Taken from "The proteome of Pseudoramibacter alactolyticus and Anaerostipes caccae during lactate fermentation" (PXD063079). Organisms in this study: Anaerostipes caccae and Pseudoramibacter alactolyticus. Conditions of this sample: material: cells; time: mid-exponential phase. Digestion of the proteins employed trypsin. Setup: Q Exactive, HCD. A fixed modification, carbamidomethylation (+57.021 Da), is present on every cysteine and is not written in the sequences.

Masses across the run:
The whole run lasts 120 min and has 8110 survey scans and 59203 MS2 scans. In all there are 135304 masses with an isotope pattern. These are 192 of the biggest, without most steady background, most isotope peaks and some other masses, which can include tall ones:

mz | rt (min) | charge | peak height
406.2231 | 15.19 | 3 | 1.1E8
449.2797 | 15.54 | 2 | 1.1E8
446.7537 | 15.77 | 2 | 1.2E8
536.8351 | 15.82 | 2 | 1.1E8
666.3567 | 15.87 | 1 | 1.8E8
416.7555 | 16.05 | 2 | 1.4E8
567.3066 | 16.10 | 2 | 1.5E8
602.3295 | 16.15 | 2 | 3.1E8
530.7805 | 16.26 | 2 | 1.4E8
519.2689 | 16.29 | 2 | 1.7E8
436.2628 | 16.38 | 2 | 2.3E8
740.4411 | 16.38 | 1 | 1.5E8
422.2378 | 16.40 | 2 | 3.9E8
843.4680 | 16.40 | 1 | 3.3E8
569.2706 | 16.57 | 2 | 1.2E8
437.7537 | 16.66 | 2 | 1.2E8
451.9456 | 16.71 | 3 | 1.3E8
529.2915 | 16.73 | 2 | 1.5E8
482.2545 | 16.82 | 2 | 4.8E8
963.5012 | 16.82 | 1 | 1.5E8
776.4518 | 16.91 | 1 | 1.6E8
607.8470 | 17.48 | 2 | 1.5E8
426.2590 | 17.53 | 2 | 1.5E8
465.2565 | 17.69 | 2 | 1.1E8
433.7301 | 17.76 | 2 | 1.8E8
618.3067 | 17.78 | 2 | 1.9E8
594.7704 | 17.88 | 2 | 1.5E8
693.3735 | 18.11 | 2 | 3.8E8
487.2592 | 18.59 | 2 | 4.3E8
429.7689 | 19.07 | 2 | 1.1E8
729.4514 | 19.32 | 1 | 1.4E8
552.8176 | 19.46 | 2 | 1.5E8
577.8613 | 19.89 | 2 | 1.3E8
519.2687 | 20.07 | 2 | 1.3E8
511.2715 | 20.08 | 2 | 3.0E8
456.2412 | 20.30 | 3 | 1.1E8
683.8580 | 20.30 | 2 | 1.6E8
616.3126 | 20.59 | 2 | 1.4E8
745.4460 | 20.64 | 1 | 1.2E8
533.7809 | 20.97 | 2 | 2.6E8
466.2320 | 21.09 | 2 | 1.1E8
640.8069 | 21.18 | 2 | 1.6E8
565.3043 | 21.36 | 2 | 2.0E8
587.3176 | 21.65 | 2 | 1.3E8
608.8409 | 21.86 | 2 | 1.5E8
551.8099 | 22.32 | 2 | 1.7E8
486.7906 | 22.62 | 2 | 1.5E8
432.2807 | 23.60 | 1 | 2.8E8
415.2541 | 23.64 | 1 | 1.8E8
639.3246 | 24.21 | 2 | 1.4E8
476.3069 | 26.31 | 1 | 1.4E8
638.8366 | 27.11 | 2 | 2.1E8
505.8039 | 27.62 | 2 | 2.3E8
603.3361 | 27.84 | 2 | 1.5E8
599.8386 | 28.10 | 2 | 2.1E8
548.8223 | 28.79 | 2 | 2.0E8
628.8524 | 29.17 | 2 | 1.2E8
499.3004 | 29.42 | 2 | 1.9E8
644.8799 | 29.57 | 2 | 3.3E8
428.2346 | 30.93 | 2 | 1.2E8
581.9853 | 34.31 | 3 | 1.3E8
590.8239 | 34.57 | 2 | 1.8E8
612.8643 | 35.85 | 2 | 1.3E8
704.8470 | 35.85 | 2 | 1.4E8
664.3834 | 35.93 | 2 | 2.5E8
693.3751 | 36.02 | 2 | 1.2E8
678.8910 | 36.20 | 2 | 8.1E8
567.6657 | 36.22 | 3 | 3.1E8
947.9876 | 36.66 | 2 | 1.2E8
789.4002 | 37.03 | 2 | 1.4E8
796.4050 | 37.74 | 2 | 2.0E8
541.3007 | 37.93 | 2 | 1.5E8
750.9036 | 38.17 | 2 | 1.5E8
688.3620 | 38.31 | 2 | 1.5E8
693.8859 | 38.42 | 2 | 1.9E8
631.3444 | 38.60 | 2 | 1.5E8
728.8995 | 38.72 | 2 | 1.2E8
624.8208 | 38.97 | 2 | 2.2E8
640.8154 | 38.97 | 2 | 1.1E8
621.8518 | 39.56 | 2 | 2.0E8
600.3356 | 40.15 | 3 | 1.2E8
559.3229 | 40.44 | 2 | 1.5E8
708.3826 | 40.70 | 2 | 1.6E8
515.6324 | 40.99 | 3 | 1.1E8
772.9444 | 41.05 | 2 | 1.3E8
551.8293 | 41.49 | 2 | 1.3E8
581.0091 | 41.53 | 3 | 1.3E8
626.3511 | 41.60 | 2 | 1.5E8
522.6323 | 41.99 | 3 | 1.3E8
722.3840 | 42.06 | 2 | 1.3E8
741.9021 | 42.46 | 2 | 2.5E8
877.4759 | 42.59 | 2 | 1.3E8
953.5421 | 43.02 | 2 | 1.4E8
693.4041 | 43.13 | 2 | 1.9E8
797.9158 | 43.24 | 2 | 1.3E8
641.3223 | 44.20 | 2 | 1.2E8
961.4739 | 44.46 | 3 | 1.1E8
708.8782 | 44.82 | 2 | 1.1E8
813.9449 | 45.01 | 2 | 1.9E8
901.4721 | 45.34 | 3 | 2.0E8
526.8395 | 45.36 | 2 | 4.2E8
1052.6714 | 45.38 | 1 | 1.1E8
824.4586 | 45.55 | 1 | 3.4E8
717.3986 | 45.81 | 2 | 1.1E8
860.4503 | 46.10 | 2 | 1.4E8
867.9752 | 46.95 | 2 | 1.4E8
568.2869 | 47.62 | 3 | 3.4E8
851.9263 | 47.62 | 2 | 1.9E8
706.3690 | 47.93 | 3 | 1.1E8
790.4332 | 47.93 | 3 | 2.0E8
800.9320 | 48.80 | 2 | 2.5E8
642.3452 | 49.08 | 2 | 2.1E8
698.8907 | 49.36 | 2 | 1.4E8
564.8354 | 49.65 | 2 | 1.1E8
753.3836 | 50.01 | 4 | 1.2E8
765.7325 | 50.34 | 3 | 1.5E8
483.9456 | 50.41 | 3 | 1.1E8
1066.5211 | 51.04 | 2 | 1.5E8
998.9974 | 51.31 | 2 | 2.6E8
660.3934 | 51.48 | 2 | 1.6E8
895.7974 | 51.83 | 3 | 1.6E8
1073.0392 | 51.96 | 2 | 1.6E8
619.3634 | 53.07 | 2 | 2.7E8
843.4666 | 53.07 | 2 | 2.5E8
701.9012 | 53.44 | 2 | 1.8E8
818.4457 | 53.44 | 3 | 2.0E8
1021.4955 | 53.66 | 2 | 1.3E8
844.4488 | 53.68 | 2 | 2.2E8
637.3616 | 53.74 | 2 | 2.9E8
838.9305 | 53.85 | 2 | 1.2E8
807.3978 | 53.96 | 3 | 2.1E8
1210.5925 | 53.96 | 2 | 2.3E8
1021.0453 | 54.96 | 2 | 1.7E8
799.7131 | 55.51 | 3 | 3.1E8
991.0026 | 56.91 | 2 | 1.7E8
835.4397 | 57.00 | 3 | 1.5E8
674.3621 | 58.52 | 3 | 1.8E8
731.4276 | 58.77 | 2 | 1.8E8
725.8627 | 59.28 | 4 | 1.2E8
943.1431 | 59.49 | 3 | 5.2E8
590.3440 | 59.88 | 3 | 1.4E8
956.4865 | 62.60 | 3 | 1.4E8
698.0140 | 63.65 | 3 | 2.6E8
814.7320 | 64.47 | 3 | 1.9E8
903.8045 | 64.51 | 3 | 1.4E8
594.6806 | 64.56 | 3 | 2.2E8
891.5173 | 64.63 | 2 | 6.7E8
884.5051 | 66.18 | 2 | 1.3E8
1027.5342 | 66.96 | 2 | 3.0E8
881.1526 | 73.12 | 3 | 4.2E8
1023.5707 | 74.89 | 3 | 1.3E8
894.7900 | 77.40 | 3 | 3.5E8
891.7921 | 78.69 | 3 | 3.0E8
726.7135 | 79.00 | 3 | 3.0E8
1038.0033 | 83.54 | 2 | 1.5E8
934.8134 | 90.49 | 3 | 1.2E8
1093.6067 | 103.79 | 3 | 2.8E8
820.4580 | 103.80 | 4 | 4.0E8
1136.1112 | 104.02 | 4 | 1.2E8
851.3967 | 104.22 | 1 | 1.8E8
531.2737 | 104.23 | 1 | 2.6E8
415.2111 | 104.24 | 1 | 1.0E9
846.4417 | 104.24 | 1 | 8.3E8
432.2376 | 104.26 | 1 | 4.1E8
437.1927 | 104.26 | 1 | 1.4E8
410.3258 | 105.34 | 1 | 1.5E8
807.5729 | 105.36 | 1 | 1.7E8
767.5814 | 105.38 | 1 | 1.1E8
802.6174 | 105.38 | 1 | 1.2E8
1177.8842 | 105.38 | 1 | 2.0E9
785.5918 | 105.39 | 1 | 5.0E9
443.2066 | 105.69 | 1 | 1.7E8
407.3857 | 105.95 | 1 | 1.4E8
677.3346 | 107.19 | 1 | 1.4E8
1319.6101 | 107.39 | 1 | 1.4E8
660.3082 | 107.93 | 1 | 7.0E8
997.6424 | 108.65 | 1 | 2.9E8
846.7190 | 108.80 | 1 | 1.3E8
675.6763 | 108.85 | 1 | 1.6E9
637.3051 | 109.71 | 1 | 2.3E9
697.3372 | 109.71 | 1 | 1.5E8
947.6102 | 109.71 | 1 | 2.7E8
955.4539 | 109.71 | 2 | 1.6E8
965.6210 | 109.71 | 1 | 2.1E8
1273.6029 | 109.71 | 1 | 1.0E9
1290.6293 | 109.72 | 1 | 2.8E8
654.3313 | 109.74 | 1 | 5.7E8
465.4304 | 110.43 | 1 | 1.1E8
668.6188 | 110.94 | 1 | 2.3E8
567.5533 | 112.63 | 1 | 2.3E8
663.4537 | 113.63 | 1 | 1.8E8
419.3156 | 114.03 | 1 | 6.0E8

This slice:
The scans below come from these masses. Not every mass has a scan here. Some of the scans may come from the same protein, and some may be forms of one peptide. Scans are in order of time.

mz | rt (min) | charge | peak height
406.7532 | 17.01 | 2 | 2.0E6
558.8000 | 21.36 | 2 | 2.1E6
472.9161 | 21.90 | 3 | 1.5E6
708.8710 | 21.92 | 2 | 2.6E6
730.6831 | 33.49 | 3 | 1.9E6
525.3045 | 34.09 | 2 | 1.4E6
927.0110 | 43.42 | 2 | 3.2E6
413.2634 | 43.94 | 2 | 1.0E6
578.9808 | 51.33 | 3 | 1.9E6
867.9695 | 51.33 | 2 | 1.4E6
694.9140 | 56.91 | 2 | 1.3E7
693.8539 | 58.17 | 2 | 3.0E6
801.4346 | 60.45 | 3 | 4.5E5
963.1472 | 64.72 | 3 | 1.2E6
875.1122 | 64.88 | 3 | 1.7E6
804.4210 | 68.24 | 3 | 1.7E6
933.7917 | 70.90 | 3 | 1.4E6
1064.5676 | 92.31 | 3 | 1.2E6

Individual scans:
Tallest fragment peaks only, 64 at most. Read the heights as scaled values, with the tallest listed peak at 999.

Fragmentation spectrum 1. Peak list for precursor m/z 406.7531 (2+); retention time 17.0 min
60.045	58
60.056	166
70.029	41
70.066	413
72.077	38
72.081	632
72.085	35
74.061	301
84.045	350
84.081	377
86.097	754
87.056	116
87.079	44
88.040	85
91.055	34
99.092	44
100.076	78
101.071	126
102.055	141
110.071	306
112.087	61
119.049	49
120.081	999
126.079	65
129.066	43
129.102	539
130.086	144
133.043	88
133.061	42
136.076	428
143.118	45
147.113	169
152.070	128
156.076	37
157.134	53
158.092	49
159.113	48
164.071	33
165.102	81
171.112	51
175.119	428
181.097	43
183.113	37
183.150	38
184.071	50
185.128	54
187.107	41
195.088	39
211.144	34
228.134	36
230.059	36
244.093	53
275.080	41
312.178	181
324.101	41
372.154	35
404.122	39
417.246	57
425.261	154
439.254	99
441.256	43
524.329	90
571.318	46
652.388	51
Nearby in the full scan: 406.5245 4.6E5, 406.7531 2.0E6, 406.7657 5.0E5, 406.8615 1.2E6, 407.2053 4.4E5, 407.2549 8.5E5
Peak assignments: none
Rank 1: unknown

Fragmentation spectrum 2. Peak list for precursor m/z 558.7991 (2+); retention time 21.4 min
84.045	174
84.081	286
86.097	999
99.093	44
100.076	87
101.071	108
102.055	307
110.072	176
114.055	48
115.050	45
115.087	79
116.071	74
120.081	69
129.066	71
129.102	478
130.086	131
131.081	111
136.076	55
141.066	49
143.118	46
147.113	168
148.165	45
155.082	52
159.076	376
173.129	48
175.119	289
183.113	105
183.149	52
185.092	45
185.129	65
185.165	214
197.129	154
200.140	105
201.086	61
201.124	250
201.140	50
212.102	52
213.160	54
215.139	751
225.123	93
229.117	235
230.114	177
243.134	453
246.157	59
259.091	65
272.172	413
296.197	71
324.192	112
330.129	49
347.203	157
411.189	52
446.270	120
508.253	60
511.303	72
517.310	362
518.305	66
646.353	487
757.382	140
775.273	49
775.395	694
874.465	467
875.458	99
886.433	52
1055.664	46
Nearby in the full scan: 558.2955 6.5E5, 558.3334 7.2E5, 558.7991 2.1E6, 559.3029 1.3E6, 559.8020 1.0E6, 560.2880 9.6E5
Peak assignments: 86.097 = L/I immonium, 215.139 = a2+, 775.395 = y7+, 646.353 = y6+, 874.465 = y8+, 243.134 = b2+, 517.310 = y5+, 102.055 = a1+, 175.119 = y1+, 201.124 = VT internal, 229.117 = VE internal, 185.165 = LV-CO internal, 84.045 = E-H2O immonium, 347.203 = y3+, 757.382 = y7-H2O+, 446.270 = y4+, 324.192 = b3-H2O+, 183.113 = VT-H2O internal, 225.123 = b2-H2O+, 259.091 = EE internal, 201.086 = EA internal, 246.157 = y2+, 213.160 = LV internal, 330.129 = EEA internal, 173.129 = VT-CO internal
Rank 1: ELVEEAVTAR
Posterior probability: 99%

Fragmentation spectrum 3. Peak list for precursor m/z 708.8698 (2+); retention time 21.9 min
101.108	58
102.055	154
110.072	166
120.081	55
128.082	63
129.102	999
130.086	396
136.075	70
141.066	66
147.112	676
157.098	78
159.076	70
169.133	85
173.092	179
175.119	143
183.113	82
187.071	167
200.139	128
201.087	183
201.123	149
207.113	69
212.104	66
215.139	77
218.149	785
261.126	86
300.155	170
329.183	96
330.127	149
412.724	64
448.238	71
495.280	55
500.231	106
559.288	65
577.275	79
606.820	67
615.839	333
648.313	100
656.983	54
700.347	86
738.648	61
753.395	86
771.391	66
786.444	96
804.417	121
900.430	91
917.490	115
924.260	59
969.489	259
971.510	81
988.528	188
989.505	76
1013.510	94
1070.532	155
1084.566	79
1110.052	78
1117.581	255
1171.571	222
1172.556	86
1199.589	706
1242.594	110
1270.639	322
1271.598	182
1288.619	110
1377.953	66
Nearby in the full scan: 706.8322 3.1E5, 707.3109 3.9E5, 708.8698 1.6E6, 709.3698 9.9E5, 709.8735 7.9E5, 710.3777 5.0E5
Peak assignments: 129.102 = y1-H2O+, 218.149 = y2+, 1199.589 = b11+, 147.112 = y1+, 130.086 = y1-NH3+, 615.839 = y11++, 1270.639 = b12+, 969.489 = b9+, 1117.581 = y10+, 988.528 = y9+, 201.087 = EA internal, 173.092 = EA-CO internal, 300.155 = b3+, 187.071 = b2+, 1070.532 = b10+, 102.055 = E immonium, 201.123 = y2-NH3+, 200.139 = y2-H2O+, 804.417 = y7+, 917.490 = y8+, 500.231 = b5+, 648.313 = y6+, 329.183 = y3-H2O+, 700.347 = precursor-NH3++, 971.510 = y9-NH3+, 577.275 = y5+, 448.238 = y4+, 159.076 = a2+, 559.288 = y10++, 101.108 = K immonium
Rank 1: ADLEALRAETEAK
Posterior probability: 99%

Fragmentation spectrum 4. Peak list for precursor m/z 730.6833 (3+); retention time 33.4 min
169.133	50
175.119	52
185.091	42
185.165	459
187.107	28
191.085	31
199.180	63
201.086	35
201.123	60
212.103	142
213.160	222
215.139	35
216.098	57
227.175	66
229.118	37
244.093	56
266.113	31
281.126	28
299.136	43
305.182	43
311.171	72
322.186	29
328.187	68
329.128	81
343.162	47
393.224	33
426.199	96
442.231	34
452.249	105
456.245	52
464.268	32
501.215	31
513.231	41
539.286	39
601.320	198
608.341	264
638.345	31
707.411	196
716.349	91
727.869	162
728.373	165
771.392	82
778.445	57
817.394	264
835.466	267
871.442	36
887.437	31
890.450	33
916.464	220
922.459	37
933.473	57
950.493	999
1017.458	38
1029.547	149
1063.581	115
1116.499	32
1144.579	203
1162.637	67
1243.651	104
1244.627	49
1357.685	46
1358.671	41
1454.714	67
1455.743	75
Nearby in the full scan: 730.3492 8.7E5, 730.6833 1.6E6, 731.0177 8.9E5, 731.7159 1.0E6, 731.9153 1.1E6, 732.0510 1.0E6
Peak assignments: 817.394 = y7+, 916.464 = y8+, 1144.579 = y10+, 601.320 = y5+, 728.373 = y13++ isotope, 727.869 = y13++, 1029.547 = y9+, 1243.651 = y11+, 426.199 = PNVD internal, 716.349 = y6+, 771.392 = y14++, 329.128 = b3-H2O+, 311.171 = PNV internal, 328.187 = VDL internal, 1454.714 = y13+, 175.119 = y1+, 1357.685 = y12+, 299.136 = SPN internal, 539.286 = PNVDL internal, 871.442 = y16++, 442.231 = NVDL internal, 393.224 = y3+, 464.268 = y4+, 501.215 = b5-H2O+, 191.085 = a2+, 322.186 = y2+, 281.126 = SPN-H2O internal
Rank 1: MSQTAESPNVDLVTDHAAFR via the M+1 peak
Posterior probability: 99%

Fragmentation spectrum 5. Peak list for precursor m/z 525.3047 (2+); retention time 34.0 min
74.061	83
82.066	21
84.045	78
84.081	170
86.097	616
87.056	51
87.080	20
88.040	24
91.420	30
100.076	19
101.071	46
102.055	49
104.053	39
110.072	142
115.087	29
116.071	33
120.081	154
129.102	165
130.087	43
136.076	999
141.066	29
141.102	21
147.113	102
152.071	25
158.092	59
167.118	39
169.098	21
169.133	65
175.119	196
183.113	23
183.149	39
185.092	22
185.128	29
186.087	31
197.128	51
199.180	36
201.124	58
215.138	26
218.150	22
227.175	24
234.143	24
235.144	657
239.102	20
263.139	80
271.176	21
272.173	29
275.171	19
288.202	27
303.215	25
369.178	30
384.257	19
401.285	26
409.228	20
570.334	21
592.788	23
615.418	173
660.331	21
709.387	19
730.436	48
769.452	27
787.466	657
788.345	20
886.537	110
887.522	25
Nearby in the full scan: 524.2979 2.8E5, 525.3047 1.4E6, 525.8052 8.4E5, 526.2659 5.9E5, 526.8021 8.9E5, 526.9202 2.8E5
Peak assignments: 136.076 = Y immonium, 235.144 = a2+, 787.466 = y7+, 86.097 = L/I immonium, 175.119 = y1+, 615.418 = y5+, 886.537 = y8+, 74.061 = T immonium, 263.139 = b2+, 158.092 = y1-NH3+, 197.128 = TL-H2O internal, 199.180 = LL-CO internal, 769.452 = y7-H2O+, 288.202 = y2+, 401.285 = y3+, 215.138 = TL internal, 227.175 = LL internal, 88.040 = D immonium, 271.176 = y2-NH3+, 384.257 = y3-NH3+
Rank 1: YVGDTLLLR
Posterior probability: 98%

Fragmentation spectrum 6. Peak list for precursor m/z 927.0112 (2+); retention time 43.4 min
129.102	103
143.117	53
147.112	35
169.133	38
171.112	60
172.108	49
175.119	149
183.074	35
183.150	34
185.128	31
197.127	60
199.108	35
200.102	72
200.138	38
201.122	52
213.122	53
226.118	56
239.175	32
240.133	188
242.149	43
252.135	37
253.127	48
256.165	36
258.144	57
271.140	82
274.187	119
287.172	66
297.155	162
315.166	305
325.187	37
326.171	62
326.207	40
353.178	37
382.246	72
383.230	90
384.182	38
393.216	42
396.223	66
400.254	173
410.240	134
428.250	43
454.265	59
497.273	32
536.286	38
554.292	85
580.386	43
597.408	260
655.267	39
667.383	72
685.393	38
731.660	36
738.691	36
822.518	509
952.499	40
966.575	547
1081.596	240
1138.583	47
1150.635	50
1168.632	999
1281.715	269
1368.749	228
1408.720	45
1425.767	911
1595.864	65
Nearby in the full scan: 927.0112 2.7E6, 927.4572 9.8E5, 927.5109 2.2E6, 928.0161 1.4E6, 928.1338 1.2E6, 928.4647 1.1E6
Peak assignments: 1168.632 = y11+, 1425.767 = y14+, 966.575 = y9+, 822.518 = y7+, 315.166 = b4+, 1281.715 = y12+, 597.408 = y5+, 1081.596 = y10+, 1368.749 = y13+, 240.133 = b3-H2O+, 400.254 = a5+, 297.155 = b4-H2O+, 175.119 = y1+, 410.240 = b5-H2O+, 274.187 = y2+, 554.292 = b7-H2O+, 667.383 = b8-H2O+, 287.172 = a4+, 1595.864 = y16+, 171.112 = LG internal, 258.144 = b3+, 226.118 = PQ internal, 143.117 = LG-CO internal, 201.122 = SL internal, 428.250 = b5+, 580.386 = y5-NH3+, 685.393 = b8+
Rank 1: GSLGIGSISDGSPQPLIVR
Posterior probability: 99%

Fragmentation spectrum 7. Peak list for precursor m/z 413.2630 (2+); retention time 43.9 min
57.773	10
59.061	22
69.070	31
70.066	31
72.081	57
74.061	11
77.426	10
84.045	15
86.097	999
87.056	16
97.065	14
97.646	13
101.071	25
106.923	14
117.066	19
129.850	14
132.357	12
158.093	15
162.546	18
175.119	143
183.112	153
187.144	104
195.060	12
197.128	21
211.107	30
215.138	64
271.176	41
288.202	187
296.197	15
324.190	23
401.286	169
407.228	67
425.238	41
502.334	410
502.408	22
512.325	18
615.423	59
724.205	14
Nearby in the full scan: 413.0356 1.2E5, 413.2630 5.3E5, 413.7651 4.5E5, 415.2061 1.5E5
Peak assignments: 86.097 = L/I immonium, 288.202 = y2+, 401.286 = y3+, 175.119 = y1+, 407.228 = b4-H2O+, 72.081 = V immonium, 425.238 = b4+, 271.176 = y2-NH3+, 70.066 = P immonium, 211.107 = b2-H2O+, 197.128 = VP internal, 158.093 = y1-NH3+, 84.045 = E-H2O immonium, 296.197 = VPV internal
Rank 1: EVPVILR
Posterior probability: 80%
Lower-ranked matches: EVPVLIR 10%

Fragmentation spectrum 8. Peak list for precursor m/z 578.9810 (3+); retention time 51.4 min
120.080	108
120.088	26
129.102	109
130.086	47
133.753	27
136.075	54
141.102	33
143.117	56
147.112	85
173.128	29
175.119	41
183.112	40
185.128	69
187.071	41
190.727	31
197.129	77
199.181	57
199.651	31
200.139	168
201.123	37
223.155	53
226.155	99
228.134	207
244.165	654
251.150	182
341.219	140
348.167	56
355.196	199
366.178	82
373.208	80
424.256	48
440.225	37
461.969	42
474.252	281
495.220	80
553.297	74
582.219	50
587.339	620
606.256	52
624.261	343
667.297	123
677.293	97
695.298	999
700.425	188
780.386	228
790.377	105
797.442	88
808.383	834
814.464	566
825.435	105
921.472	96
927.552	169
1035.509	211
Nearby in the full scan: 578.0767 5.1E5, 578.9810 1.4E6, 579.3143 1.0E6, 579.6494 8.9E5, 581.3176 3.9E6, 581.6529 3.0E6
Peak assignments: 695.298 = b6+, 808.383 = b7+, 244.165 = y2+, 587.339 = y5+, 814.464 = y7+, 624.261 = b5+, 474.252 = y4+, 780.386 = a7+, 1035.509 = b9+, 228.134 = IN internal, 355.196 = y3-H2O+, 700.425 = y6+, 251.150 = b2+, 927.552 = y8+, 200.139 = IN-CO internal, 341.219 = LIN internal, 129.102 = y1-H2O+, 790.377 = b7-H2O+, 226.155 = y2-H2O+, 677.293 = b6-H2O+, 921.472 = b8+, 797.442 = y7-NH3+, 147.112 = y1+, 366.178 = b3+, 373.208 = y3+, 495.220 = b4+, 185.128 = AL internal, 348.167 = b3-H2O+, 223.155 = a2+, 606.256 = b5-H2O+, 130.086 = y1-NH3+
Rank 1: HLDEEALINILTEPK
Posterior probability: 99%

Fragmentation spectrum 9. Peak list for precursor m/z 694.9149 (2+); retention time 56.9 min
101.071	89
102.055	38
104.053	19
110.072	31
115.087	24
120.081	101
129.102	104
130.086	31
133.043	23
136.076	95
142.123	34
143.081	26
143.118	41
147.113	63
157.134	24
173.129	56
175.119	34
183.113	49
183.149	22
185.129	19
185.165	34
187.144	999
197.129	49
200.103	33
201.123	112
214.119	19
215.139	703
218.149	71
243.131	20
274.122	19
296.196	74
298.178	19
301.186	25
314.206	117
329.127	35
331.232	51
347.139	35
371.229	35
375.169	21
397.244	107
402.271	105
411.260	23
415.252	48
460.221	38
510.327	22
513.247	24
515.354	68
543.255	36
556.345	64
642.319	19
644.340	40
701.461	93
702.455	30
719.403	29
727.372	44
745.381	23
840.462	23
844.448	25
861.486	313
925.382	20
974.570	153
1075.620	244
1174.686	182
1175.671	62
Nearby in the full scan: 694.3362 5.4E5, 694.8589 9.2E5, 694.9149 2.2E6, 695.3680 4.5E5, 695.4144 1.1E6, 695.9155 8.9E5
Peak assignments: 187.144 = a2+, 215.139 = b2+, 861.486 = y8+, 1075.620 = y10+, 1174.686 = y11+, 974.570 = y9+, 314.206 = b3+, 201.123 = y2-NH3+, 397.244 = b4-H2O+, 402.271 = y4+, 129.102 = y1-H2O+, 701.461 = y7+, 296.196 = b3-H2O+, 218.149 = y2+, 515.354 = y5+, 147.113 = y1+, 331.232 = y3+, 197.129 = b2-H2O+, 415.252 = b4+, 460.221 = ICSV internal, 329.127 = CSV-H2O internal, 347.139 = CSV internal, 371.229 = SVLA internal, 130.086 = y1-NH3+, 157.134 = LA-CO internal, 133.043 = C(cam) immonium, 510.327 = b5-H2O+, 375.169 = TIC internal, 274.122 = IC internal, 185.129 = LA internal
Rank 1: TIVTICSVLALAK
Posterior probability: 99%

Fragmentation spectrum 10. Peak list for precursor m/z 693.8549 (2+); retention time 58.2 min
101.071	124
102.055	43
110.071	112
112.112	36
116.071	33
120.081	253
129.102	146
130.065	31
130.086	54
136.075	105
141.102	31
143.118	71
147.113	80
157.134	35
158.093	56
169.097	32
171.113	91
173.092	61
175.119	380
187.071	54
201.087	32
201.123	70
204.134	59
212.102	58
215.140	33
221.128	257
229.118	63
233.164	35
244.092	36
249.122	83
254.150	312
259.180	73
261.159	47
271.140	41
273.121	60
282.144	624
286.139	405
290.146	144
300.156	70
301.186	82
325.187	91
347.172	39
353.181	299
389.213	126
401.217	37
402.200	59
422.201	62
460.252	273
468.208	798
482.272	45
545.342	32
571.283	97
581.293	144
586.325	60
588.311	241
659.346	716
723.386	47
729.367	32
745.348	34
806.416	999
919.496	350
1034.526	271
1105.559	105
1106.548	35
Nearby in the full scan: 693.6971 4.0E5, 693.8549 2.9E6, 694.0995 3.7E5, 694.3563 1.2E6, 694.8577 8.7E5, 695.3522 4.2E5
Peak assignments: 806.416 = y7+, 468.208 = b5+, 659.346 = y6+, 282.144 = b3+, 286.139 = VAD internal, 175.119 = y1+, 919.496 = y8+, 254.150 = a3+, 353.181 = b4+, 460.252 = y4+, 1034.526 = y9+, 120.081 = F immonium, 588.311 = y5+, 290.146 = y2+, 581.293 = b6+, 389.213 = y3+, 101.071 = Q immonium, 1105.559 = y10+, 571.283 = y5-NH3+, 325.187 = a4+, 171.113 = AV internal, 143.118 = AV-CO internal, 201.123 = DL-CO internal, 300.156 = ADL internal, 229.118 = DL internal, 273.121 = y2-NH3+, 158.093 = y1-NH3+, 187.071 = AD internal, 261.159 = LF internal, 271.140 = AQA internal, 347.172 = FAQ internal, 233.164 = LF-CO internal
Rank 1: [-17.0265]-QAVADLFAQAVDR
Posterior probability: 99%

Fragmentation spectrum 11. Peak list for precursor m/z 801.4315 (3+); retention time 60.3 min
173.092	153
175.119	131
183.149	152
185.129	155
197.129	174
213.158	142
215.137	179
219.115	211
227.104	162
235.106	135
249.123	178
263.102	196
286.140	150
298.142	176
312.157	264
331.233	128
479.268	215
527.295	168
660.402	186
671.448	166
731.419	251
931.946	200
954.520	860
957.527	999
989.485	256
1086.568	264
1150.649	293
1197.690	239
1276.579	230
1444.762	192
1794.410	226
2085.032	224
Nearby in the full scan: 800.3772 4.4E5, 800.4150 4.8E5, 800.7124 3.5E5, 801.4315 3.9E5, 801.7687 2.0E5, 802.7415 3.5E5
Peak assignments: 957.527 = y9+, 954.520 = b8+, 1150.649 = b10-H2O+, 1086.568 = y10+, 731.419 = y7+, 479.268 = y9++, 1444.762 = b12+, 660.402 = y6+, 215.137 = LT internal, 249.123 = TF internal, 298.142 = PEA internal, 197.129 = LT-H2O internal, 227.104 = EP internal, 185.129 = AL internal, 331.233 = y3+
Rank 1: LLRLEDVDLTFEPEALSEIAK via the M+1 peak
Posterior probability: 90%

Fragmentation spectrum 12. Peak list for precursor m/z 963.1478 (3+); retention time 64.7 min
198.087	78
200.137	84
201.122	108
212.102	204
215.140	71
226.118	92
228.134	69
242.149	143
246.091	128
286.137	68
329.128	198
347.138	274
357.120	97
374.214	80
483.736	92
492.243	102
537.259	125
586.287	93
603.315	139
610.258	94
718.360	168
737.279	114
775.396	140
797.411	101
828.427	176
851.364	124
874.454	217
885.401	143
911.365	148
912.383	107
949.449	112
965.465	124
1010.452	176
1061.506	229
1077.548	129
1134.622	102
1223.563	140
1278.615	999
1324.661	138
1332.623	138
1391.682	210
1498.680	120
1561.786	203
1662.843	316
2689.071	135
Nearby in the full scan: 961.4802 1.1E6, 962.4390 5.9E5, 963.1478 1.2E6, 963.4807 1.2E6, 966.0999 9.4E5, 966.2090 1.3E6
Peak assignments: 1278.615 = y10+, 1662.843 = y14+, 347.138 = b3+, 1391.682 = y11+, 1561.786 = y13+, 329.128 = b3-H2O+, 828.427 = y6+, 603.315 = PFASTV internal, 246.091 = b2+, 492.243 = NTYI internal, 586.287 = y4+
Rank 1: MNTYIPFASTVTAVIPHTDIEYTFR
Posterior probability: 90%

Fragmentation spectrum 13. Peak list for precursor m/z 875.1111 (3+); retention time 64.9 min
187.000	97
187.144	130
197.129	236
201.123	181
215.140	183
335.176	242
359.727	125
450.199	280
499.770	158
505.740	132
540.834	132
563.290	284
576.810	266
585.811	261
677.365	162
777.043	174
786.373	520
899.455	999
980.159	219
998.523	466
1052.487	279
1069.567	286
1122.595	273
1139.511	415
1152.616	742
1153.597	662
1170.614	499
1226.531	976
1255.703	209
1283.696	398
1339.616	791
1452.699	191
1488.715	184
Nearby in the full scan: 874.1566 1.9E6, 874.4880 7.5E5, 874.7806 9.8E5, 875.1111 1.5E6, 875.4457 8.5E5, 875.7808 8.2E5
Peak assignments: 899.455 = b8+, 1226.531 = y11+, 1339.616 = y12+, 1152.616 = b11-H2O+, 1153.597 = b11-NH3+, 786.373 = b7+, 1170.614 = b11+, 998.523 = b9+, 1139.511 = y10+, 1283.696 = b12+, 1069.567 = b10+, 563.290 = y5+, 450.199 = y4+, 1052.487 = y9+, 576.810 = b11-H2O++, 585.811 = b11++, 335.176 = y3+, 197.129 = TI-H2O internal, 1255.703 = a12+, 1452.699 = y13+, 215.140 = TI internal, 201.123 = IS internal, 499.770 = b9++, 187.144 = TI-CO internal
Rank 1: GRVNETELVATIISSCDTLIDGMK via the M+1 peak
Posterior probability: 99%

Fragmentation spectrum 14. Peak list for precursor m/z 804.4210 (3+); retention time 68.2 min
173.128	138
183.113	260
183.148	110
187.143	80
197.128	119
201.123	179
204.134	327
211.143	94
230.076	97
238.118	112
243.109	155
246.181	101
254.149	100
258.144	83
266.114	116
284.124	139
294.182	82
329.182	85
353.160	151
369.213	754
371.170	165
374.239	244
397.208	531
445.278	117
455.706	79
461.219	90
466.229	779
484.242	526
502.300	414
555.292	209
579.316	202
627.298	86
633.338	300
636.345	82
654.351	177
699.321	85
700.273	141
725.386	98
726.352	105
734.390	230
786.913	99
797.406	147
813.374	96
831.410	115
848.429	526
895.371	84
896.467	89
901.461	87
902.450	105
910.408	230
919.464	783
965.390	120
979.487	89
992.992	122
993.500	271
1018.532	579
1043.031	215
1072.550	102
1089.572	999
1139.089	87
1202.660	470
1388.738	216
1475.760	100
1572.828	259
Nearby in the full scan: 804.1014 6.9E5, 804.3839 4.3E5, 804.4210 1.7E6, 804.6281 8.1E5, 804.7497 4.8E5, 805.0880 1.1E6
Peak assignments: 1089.572 = y12+, 919.464 = y10+, 466.229 = b5-H2O+, 369.213 = a4+, 1018.532 = y11+, 397.208 = b4+, 484.242 = b5+, 848.429 = y9+, 1202.660 = y13+, 502.300 = y6+, 204.134 = y2+, 633.338 = y7+, 183.113 = IS-H2O internal, 1572.828 = y16+, 374.239 = y4+, 734.390 = y8+, 1388.738 = y14+, 555.292 = PSWLA internal, 579.316 = b6-H2O+, 201.123 = IS internal, 654.351 = b7+, 371.170 = PSW internal, 243.109 = GAN internal, 353.160 = PSW-H2O internal, 284.124 = b3+, 173.128 = IS-CO internal, 445.278 = y5+, 266.114 = b3-H2O+, 831.410 = y9-NH3+, 902.450 = y10-NH3+, 1072.550 = y12-NH3+, 1475.760 = y15+, 786.913 = y16++, 725.386 = b8+, 901.461 = y10-H2O+, 329.182 = SIGA internal, 258.144 = SIG internal, 636.345 = b7-H2O+
Rank 1: [-17.0265]-QTAISIGANPSWLAVANTMGAGIGK
Posterior probability: 99%

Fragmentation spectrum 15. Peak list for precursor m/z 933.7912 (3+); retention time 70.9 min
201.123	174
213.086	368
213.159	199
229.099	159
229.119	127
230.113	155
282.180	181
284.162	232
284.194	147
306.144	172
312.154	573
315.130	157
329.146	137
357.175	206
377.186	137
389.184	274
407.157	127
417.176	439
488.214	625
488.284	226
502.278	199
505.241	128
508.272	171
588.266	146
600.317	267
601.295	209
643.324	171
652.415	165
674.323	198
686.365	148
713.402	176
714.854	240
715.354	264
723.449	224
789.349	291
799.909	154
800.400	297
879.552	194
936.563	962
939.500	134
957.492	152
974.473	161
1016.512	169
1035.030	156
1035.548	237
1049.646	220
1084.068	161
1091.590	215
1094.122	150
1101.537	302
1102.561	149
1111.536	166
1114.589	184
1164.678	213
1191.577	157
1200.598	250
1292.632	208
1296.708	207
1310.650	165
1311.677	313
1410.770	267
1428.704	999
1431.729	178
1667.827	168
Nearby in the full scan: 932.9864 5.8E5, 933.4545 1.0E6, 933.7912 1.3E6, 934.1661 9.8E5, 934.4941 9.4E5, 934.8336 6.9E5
Peak assignments: none
Rank 1: not identified

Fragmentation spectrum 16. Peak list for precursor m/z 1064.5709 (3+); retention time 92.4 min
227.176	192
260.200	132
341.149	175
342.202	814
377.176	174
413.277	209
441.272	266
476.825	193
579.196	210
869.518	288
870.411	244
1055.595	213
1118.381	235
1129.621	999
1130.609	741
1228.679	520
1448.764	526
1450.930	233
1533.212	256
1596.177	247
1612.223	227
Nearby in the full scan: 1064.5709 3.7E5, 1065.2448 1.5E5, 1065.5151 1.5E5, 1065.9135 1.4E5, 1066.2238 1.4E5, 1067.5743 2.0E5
Peak assignments: 1129.621 = y10+, 342.202 = b3+, 1448.764 = y13+, 1228.679 = y11+, 869.518 = b8+, 441.272 = b4+, 1055.595 = b10+, 413.277 = a4+, 227.176 = b2+, 260.200 = y2+
Rank 1: ILDVPFAIADATTLTEAGYVGEDVENILLK via the M+1 peak
Posterior probability: 90%

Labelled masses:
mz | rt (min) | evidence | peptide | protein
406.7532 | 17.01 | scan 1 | no label | -
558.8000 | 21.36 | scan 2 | ELVEEAVTAR | Putative cell envelope integrity inner membrane protein TolA (E6MI14)
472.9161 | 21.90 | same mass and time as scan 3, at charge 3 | ADLEALRAETEAK | Putative cell envelope integrity inner membrane protein TolA (E6MI14)
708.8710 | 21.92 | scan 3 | ADLEALRAETEAK | Putative cell envelope integrity inner membrane protein TolA (E6MI14)
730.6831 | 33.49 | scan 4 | MSQTAESPNVDLVTDHAAFR via the M+1 peak | Putative cell envelope integrity inner membrane protein TolA (E6MI14)
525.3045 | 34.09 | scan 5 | YVGDTLLLR | asrB
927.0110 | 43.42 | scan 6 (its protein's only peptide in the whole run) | GSLGIGSISDGSPQPLIVR | Amidophosphoribosyltransferase (E6MGB1) (rests on one peptide)
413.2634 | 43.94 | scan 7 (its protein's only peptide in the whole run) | EVPVILR (I or L uncertain) | Threonylcarbamoyl-AMP synthase (B0MFN6) (rests on one peptide)
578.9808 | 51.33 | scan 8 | HLDEEALINILTEPK | clpX
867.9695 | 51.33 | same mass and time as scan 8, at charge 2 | HLDEEALINILTEPK | clpX
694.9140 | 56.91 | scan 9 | TIVTICSVLALAK | L-lactate permease (E6MHP7)
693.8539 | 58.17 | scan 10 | [-17.0265]-QAVADLFAQAVDR | Putative cell envelope integrity inner membrane protein TolA (E6MI14)
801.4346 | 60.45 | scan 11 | LLRLEDVDLTFEPEALSEIAK via the M+1 peak | clpX
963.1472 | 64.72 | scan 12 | MNTYIPFASTVTAVIPHTDIEYTFR | asrB
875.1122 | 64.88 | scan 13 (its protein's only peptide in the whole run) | GRVNETELVATIISSCDTLIDGMK via the M+1 peak | Amidophosphoribosyltransferase (E6MGB1) (rests on one peptide)
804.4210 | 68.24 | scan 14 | [-17.0265]-QTAISIGANPSWLAVANTMGAGIGK | L-lactate permease (E6MHP7)
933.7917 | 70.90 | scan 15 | no label | -
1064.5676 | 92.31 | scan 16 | ILDVPFAIADATTLTEAGYVGEDVENILLK via the M+1 peak | clpX

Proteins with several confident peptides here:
- Scans 2, 3, 4 and 10: 4 peptides of Putative cell envelope integrity inner membrane protein TolA (HMP0721_1719, E6MI14). These scans cover residues 75-87, 94-103, 163-175 and 380-399 of its 806 residues.
- Scans 5 and 12: 2 peptides of Sulfite reductase, subunit B (asrB, E6MDR4). These scans cover residues 1-25 and 78-86 of its 262 residues.
- Scans 6 and 13: 2 peptides of Amidophosphoribosyltransferase (HMP0721_1044, E6MGB1). These scans cover residues 67-85 and 123-146 of its 474 residues.
- Scans 8, 11 and 16: 3 peptides of ATP-dependent Clp protease ATP-binding subunit ClpX (clpX, E6MEH1). These scans cover residues 134-163, 313-327 and 337-357 of its 431 residues.
- Scans 9 and 14: 2 peptides of L-lactate permease (HMP0721_1532, E6MHP7). These scans cover residues 375-387 and 441-465 of its 517 residues.